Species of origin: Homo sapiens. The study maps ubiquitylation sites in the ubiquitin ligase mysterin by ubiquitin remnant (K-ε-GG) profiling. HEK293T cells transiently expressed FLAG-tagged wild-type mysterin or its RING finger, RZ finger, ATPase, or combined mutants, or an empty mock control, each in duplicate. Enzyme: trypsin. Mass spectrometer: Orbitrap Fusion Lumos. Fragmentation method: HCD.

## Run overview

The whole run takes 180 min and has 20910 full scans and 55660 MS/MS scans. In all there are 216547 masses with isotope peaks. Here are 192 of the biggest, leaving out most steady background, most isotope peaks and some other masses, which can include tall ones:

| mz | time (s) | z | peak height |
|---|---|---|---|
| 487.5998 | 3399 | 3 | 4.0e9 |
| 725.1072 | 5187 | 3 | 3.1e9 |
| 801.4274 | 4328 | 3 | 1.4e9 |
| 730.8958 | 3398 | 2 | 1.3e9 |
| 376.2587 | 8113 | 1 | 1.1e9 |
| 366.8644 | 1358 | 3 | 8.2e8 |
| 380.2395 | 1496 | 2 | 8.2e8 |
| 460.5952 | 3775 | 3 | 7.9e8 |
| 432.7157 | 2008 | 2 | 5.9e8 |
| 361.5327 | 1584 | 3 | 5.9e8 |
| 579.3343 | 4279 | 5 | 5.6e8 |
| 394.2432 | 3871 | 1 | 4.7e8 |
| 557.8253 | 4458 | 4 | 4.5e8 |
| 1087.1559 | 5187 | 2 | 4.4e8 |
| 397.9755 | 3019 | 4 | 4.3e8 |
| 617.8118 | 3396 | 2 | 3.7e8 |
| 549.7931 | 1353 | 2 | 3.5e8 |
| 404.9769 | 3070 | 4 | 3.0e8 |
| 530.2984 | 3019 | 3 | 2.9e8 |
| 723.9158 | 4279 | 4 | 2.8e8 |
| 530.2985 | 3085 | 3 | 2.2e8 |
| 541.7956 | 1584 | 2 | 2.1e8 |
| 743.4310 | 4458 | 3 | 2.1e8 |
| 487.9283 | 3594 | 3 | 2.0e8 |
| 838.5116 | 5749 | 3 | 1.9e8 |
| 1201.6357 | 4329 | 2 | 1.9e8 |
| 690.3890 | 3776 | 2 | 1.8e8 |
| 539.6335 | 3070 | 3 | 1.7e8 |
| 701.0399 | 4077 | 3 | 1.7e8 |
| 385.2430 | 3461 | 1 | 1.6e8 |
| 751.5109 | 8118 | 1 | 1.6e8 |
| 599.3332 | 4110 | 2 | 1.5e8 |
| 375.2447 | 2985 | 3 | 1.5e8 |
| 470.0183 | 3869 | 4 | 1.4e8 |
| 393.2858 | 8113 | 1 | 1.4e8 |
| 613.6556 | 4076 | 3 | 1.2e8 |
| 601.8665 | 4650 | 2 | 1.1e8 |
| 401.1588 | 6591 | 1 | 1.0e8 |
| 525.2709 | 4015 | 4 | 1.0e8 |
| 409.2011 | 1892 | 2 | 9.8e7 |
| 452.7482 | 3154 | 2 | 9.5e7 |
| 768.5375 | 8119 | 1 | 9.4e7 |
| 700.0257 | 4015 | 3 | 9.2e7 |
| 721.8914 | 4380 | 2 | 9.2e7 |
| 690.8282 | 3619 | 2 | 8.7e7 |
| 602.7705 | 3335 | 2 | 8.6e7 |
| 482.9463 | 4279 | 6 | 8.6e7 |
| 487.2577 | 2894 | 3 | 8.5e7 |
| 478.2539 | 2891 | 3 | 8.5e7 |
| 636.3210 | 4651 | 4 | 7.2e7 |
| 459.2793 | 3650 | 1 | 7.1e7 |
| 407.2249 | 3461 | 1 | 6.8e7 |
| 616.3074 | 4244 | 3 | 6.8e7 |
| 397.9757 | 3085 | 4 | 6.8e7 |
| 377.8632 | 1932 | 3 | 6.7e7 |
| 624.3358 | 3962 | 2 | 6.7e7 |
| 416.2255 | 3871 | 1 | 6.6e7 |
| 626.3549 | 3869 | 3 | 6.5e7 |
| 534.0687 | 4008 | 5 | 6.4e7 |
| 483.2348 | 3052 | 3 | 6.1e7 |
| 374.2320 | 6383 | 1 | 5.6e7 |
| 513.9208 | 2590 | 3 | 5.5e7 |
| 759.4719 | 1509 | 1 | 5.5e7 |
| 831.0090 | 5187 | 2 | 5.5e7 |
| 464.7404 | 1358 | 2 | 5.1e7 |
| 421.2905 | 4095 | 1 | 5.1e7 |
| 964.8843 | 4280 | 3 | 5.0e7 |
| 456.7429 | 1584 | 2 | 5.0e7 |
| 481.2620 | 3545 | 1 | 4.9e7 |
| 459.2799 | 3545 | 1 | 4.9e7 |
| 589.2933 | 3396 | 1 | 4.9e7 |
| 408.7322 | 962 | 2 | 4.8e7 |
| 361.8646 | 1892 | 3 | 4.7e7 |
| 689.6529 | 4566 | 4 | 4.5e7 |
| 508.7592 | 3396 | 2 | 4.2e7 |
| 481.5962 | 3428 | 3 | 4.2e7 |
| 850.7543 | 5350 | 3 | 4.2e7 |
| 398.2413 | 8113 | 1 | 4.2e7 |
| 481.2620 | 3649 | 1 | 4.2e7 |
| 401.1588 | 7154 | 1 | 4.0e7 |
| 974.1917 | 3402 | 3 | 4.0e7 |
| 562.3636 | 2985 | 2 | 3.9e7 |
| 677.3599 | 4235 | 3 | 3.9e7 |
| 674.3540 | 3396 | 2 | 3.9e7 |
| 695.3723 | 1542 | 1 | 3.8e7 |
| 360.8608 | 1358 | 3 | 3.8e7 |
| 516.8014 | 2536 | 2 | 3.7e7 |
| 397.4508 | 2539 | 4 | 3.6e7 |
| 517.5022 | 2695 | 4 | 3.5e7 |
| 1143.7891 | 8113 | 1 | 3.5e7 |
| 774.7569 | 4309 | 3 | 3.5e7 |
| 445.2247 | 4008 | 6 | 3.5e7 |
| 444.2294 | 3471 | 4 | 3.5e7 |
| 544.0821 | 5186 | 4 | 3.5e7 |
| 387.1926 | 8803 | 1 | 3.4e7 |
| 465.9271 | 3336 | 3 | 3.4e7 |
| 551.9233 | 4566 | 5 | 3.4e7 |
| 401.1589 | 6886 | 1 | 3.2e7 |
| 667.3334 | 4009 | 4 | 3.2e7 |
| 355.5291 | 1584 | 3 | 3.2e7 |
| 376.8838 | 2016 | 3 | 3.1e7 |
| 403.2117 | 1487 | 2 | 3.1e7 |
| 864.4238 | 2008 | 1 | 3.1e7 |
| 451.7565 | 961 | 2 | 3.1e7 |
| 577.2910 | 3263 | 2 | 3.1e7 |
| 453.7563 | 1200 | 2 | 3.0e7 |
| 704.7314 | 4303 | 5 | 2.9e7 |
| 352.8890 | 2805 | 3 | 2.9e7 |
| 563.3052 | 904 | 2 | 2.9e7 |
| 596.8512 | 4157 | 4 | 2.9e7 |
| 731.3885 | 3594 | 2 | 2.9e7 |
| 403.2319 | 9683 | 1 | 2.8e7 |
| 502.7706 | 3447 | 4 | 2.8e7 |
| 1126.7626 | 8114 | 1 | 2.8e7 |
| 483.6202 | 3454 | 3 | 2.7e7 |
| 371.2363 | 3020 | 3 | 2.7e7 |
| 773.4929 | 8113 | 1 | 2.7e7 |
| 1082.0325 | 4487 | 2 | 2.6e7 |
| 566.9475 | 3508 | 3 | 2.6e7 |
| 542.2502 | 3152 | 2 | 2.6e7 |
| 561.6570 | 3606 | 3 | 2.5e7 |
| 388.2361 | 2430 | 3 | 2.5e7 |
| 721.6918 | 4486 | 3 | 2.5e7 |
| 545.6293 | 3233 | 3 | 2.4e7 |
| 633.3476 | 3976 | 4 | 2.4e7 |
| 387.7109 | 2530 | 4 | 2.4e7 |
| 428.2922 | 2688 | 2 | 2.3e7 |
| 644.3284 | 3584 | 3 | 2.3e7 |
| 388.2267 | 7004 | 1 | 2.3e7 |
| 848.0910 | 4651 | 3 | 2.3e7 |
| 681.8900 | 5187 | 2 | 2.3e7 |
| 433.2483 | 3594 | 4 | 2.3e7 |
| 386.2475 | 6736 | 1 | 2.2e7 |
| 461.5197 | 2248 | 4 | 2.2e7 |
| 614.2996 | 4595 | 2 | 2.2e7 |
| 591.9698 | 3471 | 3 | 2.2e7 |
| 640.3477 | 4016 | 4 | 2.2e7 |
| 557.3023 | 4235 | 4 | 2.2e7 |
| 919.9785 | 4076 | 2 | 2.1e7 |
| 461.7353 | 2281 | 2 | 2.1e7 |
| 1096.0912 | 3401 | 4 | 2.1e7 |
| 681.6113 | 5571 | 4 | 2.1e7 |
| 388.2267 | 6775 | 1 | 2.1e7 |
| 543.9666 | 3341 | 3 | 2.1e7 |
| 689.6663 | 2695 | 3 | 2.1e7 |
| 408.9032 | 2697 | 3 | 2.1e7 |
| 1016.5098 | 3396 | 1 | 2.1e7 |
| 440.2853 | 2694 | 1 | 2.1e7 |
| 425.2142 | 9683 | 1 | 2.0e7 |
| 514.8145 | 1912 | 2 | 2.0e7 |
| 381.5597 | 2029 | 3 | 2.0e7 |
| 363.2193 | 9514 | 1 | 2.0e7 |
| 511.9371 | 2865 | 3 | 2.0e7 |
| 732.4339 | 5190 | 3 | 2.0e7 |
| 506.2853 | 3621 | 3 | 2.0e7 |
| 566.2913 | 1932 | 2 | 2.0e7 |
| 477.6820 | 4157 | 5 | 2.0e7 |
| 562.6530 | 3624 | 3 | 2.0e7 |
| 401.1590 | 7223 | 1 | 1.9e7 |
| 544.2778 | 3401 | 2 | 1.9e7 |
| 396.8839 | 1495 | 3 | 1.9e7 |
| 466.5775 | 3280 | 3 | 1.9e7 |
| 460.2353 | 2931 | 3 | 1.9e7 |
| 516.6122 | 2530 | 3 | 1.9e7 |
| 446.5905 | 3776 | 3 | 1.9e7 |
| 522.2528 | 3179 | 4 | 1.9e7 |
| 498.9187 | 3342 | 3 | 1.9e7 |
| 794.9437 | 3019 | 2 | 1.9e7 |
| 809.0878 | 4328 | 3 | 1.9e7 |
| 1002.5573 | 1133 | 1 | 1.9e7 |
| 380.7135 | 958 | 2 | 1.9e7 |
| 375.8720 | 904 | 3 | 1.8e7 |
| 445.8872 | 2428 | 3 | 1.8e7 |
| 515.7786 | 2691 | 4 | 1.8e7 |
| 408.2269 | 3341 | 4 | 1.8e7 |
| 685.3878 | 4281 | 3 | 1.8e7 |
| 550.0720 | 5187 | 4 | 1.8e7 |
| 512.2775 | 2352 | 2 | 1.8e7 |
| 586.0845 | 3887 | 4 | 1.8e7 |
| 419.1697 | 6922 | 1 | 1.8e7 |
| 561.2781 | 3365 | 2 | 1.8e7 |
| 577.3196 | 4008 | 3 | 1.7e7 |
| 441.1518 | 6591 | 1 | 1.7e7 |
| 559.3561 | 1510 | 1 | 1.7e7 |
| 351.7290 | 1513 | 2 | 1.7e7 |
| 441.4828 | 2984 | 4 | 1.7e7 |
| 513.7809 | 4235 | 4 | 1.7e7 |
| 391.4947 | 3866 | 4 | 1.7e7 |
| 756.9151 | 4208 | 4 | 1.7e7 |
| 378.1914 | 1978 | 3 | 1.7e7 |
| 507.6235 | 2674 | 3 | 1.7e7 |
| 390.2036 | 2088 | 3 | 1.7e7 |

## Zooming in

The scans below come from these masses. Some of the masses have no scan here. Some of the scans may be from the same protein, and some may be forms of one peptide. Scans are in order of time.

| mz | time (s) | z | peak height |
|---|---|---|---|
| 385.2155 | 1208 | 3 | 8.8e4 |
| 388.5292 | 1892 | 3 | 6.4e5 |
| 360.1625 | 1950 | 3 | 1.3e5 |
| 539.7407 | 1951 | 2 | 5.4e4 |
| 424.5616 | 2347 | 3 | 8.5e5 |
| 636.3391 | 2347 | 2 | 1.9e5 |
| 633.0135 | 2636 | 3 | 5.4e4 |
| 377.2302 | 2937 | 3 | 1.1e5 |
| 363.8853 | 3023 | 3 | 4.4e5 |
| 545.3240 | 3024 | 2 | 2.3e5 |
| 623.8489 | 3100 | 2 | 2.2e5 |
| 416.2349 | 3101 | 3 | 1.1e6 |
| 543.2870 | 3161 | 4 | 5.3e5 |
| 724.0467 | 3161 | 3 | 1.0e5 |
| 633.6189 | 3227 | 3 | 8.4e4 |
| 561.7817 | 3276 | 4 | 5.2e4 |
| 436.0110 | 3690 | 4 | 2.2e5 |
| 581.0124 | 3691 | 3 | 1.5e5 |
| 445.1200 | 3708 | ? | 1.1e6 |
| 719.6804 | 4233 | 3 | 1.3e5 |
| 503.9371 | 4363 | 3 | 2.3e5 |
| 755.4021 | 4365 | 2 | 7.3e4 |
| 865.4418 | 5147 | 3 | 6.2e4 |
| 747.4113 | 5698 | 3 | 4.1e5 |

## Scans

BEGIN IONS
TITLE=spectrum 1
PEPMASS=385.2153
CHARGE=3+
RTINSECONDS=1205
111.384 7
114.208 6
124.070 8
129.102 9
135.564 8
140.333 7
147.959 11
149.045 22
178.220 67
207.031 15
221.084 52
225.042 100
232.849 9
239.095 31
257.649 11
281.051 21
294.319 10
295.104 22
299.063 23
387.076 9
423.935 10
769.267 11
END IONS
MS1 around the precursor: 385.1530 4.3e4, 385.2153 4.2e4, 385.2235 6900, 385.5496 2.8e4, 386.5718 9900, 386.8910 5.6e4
Interpreted peaks: no ion series assigned
First choice: no peptide assigned

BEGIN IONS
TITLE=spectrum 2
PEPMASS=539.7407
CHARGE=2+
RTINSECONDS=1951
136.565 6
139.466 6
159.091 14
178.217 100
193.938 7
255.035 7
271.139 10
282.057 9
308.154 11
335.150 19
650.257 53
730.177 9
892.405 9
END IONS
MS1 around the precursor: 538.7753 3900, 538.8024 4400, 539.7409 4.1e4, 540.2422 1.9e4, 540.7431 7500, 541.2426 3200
Interpreted peaks: 159.091 is immonium W, 335.150 is y_2, 650.257 is y_5, 892.405 is y_6
First choice: WK[GG]AEDC[Carbamidomethyl]R (0.99)
From: EKC/KEOPS complex subunit LAGE3 (LAGE3, Q14657)

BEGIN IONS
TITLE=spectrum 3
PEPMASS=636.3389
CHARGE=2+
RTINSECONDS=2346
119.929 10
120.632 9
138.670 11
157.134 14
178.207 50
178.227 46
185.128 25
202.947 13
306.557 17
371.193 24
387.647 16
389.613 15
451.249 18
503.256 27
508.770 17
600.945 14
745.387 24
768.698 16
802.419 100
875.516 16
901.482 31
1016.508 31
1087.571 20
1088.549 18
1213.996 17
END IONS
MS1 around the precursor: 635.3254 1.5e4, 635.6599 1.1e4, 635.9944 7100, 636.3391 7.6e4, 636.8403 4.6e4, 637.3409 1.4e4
Interpreted peaks: 157.134 is a_2, 185.128 is b_2, 371.193 is b_4, 451.249 is y_8(2+), 503.256 is y_5, 745.387 is y_6, 802.419 is y_7, 901.482 is y_8, 1016.508 is y_9, 1087.571 is y_10
First choice: LAADVGK[GG]AGAER (0.99)
From: ADP/ATP translocase 2 (SLC25A5, P05141)

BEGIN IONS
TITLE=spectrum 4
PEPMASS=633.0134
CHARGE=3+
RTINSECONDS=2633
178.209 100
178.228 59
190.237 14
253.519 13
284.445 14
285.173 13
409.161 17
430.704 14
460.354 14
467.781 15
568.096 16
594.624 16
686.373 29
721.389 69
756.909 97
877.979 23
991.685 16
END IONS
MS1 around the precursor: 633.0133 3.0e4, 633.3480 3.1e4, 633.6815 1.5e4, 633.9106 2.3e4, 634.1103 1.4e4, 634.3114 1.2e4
Interpreted peaks: 721.389 is y_14(2+), 756.909 is y_15(2+), 877.979 is y_16(2+)
First choice: AAK[GG]AAGARPLTSPESLSR (0.60) / anything else (0.40)
From: Large proline-rich protein BAG6 (BAG6, P46379), if the peptide is right

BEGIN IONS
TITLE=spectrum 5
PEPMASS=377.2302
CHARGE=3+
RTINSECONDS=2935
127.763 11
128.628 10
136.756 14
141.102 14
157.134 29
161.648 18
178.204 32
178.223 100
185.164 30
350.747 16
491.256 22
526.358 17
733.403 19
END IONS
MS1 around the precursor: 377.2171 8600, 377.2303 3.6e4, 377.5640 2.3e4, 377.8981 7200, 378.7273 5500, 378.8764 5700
Interpreted peaks: 185.164 is a_2, 491.256 is y_4, 733.403 is y_5
First choice: LVAIK[GG]C[Carbamidomethyl]IAK (0.70) / anything else (0.30)
From: Calcium/calmodulin-dependent protein kinase type 1 (CAMK1, Q14012), if the peptide is right

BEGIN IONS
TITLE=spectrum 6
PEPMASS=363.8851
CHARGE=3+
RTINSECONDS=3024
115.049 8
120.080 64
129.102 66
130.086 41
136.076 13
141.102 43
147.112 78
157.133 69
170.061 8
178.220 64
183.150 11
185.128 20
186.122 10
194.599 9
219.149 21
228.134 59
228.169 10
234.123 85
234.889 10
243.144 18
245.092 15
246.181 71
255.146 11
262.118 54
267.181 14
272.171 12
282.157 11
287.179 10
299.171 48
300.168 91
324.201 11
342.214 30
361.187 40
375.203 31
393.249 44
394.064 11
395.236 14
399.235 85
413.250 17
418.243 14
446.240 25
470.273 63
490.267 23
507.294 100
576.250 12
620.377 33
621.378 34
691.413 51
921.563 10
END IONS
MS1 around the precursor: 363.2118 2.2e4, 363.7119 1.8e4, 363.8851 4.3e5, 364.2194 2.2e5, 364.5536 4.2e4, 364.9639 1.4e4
Interpreted peaks: 120.080 is immonium F, 129.102 is y_1-H2O, 130.086 is y_1-NH3, 147.112 is y_1, 157.133 is int. AI-CO, 185.128 is int. AI, 228.134 is int. IN, 228.169 is y_2-H2O, 234.123 is int. NF-CO, 246.181 is y_2, 262.118 is int. NF, 272.171 is a_2, 282.157 is b_2-H2O, 299.171 is int. AIN, 300.168 is b_2, 361.187 is int. NFV, 375.203 is int. INF, 393.249 is y_3, 399.235 is b_3, 446.240 is int. AINF, 470.273 is b_4, 490.267 is y_4-NH3, 507.294 is y_4, 620.377 is y_5, 691.413 is y_6
First choice: K[GG]GVAINFVK (0.99)
From: Eukaryotic initiation factor 4A-III (EIF4A3, P38919)

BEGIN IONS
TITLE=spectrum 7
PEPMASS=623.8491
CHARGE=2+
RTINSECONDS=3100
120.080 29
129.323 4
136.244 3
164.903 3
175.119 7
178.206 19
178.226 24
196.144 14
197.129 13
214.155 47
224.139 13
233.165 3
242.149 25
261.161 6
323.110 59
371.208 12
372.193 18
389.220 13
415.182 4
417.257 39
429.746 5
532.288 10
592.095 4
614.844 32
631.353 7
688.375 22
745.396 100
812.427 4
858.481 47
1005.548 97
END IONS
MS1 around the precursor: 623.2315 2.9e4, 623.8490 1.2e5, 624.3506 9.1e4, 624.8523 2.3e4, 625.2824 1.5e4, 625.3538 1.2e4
Interpreted peaks: 120.080 is immonium F, 175.119 is y_1, 214.155 is a_2, 224.139 is b_2-H2O, 233.165 is int. IF-CO, 242.149 is b_2, 261.161 is int. IF, 371.208 is b_3-H2O, 372.193 is b_3-NH3, 389.220 is b_3, 417.257 is y_2, 429.746 is y_7(2+), 532.288 is y_3, 614.844 is precursor-H2O(2+), 631.353 is y_4, 688.375 is y_5, 745.396 is y_6, 812.427 is b_8-H2O, 858.481 is y_7, 1005.548 is y_8
First choice: QIFLGGVDK[GG]R (0.99)
From: ADP/ATP translocase 2 (SLC25A5, P05141)

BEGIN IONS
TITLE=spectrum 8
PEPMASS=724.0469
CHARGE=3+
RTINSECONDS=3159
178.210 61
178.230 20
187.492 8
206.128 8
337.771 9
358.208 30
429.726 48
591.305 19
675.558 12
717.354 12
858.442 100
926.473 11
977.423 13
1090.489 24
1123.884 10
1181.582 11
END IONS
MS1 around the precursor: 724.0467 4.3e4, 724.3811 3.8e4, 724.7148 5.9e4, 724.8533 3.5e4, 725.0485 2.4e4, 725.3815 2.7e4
Interpreted peaks: 429.726 is y_6(2+), 591.305 is b_11-H2O(2+), 858.442 is y_6, 926.473 is b_8, 1181.582 is b_11-H2O
First choice: EFKEHIAASVSIPSEK[GG]QR (0.60) / anything else (0.40)
From: Large proline-rich protein BAG6 (BAG6, P46379), if the peptide is right

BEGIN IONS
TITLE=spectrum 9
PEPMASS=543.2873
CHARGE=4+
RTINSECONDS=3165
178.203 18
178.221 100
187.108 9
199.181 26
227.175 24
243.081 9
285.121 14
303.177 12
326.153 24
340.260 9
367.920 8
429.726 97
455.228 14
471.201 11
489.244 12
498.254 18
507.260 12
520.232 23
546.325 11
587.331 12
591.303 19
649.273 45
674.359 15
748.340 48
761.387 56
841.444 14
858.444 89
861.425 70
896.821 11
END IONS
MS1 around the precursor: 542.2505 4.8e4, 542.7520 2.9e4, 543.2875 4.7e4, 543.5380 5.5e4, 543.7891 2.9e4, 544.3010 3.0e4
Interpreted peaks: 303.177 is y_2, 429.726 is y_6(2+), 455.228 is b_8-NH3(2+), 498.254 is b_9-H2O(2+), 507.260 is b_9(2+), 591.303 is b_11-H2O(2+), 674.359 is y_4, 761.387 is y_5, 858.444 is y_6
First choice: EFKEHIAASVSIPSEK[GG]QR (0.90)
From: Large proline-rich protein BAG6 (BAG6, P46379)

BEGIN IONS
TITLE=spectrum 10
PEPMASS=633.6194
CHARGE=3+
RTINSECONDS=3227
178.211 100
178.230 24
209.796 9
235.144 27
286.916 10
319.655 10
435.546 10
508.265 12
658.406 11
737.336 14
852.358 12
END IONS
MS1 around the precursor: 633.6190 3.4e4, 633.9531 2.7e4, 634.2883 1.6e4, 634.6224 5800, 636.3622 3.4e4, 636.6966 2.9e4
Interpreted peaks: 235.144 is a_2, 508.265 is y_3, 737.336 is y_5, 852.358 is y_6
First choice: YVENNK[GG]NADNDWFR (0.60) / anything else (0.40)
From: Ubiquitin-fold modifier-conjugating enzyme 1 (UFC1, Q9Y3C8), if the peptide is right

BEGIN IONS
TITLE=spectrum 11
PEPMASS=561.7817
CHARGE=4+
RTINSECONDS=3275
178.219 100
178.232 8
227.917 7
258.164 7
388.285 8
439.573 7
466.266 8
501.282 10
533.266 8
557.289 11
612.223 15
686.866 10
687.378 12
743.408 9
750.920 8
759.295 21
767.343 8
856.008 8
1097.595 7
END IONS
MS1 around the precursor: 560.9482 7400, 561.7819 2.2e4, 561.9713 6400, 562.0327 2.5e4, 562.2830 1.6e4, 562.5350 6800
Interpreted peaks: 501.282 is y_4, 612.223 is b_5, 686.866 is y_11(2+), 743.408 is y_12(2+), 759.295 is b_6
First choice: HTDEEFLK[GG]QASSQKPAWK (0.45) / HTDEEFLKQASSQK[GG]PAWK (0.15) / anything else (0.40)
Positional isomers that this scan does not fully resolve.
From: Integrin-linked kinase-associated serine/threonine phosphatase 2C (ILKAP, Q9H0C8), if the peptide is right

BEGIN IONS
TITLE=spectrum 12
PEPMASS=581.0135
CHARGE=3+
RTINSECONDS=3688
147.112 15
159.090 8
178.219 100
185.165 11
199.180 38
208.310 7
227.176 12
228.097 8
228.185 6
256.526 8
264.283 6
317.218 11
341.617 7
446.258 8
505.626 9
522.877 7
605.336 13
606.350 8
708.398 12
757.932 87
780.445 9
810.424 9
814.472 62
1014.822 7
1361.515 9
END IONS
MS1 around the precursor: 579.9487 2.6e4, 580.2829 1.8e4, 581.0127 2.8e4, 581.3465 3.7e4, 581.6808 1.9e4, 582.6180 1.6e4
Interpreted peaks: 147.112 is y_1, 199.180 is a_2, 227.176 is b_2, 317.218 is y_3, 446.258 is y_4, 505.626 is y_12(3+), 708.398 is y_11(2+), 757.932 is y_12(2+), 814.472 is y_13(2+)
First choice: ILVK[GG]RDELTLEGIK (0.90)
From: Eukaryotic initiation factor 4A-III (EIF4A3, P38919)

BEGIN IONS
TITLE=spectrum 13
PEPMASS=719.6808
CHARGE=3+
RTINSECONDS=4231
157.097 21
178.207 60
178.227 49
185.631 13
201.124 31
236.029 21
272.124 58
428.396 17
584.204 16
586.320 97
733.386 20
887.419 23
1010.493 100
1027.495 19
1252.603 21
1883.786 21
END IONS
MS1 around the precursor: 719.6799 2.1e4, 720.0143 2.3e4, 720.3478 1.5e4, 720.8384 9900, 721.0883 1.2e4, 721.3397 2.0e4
Interpreted peaks: 157.097 is b_2, 201.124 is int. LS, 272.124 is b_3, 586.320 is y_5, 733.386 is y_6, 1010.493 is y_9
First choice: GVDLSGNDFK[GG]GGYFPENVK (0.90)
From: Protein flightless-1 homolog (FLII, Q13045)

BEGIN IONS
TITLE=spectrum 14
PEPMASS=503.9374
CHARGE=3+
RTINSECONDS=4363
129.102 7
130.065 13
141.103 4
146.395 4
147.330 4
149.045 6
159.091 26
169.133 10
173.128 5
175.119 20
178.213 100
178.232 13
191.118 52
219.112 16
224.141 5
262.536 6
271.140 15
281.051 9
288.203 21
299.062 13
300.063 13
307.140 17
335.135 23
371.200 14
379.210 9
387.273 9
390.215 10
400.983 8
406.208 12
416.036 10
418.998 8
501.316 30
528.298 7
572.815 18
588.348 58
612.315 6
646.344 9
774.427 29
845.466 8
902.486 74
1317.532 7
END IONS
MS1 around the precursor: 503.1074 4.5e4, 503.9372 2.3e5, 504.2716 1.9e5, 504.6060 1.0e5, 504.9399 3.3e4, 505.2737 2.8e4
Interpreted peaks: 159.091 is immonium W, 175.119 is y_1, 191.118 is a_2, 219.112 is b_2, 288.203 is y_2, 387.273 is y_3, 390.215 is int. FK[GG], 501.316 is y_4, 572.815 is y_9(2+), 588.348 is y_5, 646.344 is y_10(2+), 774.427 is y_6, 845.466 is y_7, 902.486 is y_8
First choice: AFFK[GG]GAWSNVLR (0.99)
From: ADP/ATP translocase 2 (SLC25A5, P05141) (or a close relative)

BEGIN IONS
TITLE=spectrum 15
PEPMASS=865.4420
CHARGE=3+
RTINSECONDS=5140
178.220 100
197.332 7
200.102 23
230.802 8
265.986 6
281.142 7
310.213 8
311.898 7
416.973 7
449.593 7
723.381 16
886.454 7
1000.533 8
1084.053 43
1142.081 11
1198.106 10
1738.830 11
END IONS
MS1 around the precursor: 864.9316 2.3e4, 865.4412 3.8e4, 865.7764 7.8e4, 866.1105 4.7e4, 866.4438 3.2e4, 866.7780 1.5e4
Interpreted peaks: 200.102 is b_2, 1084.053 is y_17(2+), 1198.106 is y_19(2+), 1738.830 is y_13
First choice: AQLDPAFIK[GG]TYEDIKENLESR (0.30) / AQLDPAFIKTYEDIK[GG]ENLESR (0.25) / anything else (0.45)
Positional isomers that this scan does not fully resolve.
From: 3-mercaptopyruvate sulfurtransferase (MPST, P25325), if the peptide is right

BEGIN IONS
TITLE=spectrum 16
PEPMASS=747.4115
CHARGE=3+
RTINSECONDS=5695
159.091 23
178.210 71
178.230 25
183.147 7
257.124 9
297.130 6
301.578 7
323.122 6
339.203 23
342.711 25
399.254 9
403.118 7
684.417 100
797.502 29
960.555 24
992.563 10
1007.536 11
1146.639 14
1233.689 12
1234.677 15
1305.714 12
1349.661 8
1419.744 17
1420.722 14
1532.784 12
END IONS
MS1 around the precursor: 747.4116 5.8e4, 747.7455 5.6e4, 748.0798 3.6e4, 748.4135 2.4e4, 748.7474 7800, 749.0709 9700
Interpreted peaks: 159.091 is immonium W, 257.124 is b_3, 339.203 is int. QPL, 342.711 is y_5(2+), 399.254 is y_6(2+), 684.417 is y_5, 797.502 is y_6, 960.555 is y_7, 992.563 is y_16(2+), 1007.536 is b_10, 1146.639 is y_8, 1233.689 is y_9, 1419.744 is y_11
First choice: AGQPLQLLDASWYLPK[GG]LGR (0.90)
From: 3-mercaptopyruvate sulfurtransferase (MPST, P25325)

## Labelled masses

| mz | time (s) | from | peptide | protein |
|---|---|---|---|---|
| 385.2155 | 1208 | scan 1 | not assigned | - |
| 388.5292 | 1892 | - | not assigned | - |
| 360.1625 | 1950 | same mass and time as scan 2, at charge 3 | WK[GG]AEDC[Carbamidomethyl]R | LAGE3 |
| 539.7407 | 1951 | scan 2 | WK[GG]AEDC[Carbamidomethyl]R | LAGE3 |
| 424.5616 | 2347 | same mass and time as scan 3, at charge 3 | LAADVGK[GG]AGAER | SLC25A5 |
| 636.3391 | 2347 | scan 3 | LAADVGK[GG]AGAER | SLC25A5 |
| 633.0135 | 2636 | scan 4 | AAK[GG]AAGARPLTSPESLSR (uncertain) | BAG6, if the peptide is right |
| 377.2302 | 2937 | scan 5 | LVAIK[GG]C[Carbamidomethyl]IAK (uncertain) | CAMK1, if the peptide is right |
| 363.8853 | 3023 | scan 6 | K[GG]GVAINFVK | EIF4A3 |
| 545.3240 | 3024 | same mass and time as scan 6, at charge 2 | K[GG]GVAINFVK | EIF4A3 |
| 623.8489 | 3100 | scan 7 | QIFLGGVDK[GG]R | SLC25A5 |
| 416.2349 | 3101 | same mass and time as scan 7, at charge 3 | QIFLGGVDK[GG]R | SLC25A5 |
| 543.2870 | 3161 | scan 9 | EFKEHIAASVSIPSEK[GG]QR | BAG6 |
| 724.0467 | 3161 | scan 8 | EFKEHIAASVSIPSEK[GG]QR (uncertain) | BAG6, if the peptide is right |
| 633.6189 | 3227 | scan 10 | YVENNK[GG]NADNDWFR (uncertain) | UFC1, if the peptide is right |
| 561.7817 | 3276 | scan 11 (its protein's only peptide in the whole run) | HTDEEFLK[GG]QASSQKPAWK (only a guess) | ILKAP, if the peptide is right (rests on one peptide) |
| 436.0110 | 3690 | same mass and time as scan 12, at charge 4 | ILVK[GG]RDELTLEGIK | EIF4A3 |
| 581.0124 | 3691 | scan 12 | ILVK[GG]RDELTLEGIK | EIF4A3 |
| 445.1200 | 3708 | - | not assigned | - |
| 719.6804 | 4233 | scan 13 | GVDLSGNDFK[GG]GGYFPENVK | FLII |
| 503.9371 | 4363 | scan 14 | AFFK[GG]GAWSNVLR | SLC25A5 (or a close relative) |
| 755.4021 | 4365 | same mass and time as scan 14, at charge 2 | AFFK[GG]GAWSNVLR | SLC25A5 (or a close relative) |
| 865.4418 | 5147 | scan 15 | AQLDPAFIK[GG]TYEDIKENLESR (only a guess) | MPST, if the peptide is right |
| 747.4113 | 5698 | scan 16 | AGQPLQLLDASWYLPK[GG]LGR | MPST |

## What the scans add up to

- Scans 3, 7 and 14: 3 peptides of ADP/ATP translocase 2 (SLC25A5, P05141). These scans cover residues 97-106, 141-152 and 269-280 of its 298 residues. 1 of the peptides could also come from a close relative.
- Scans 6 and 12: 2 peptides of Eukaryotic initiation factor 4A-III (EIF4A3, P38919). These scans cover residues 239-252 and 374-382 of its 411 residues.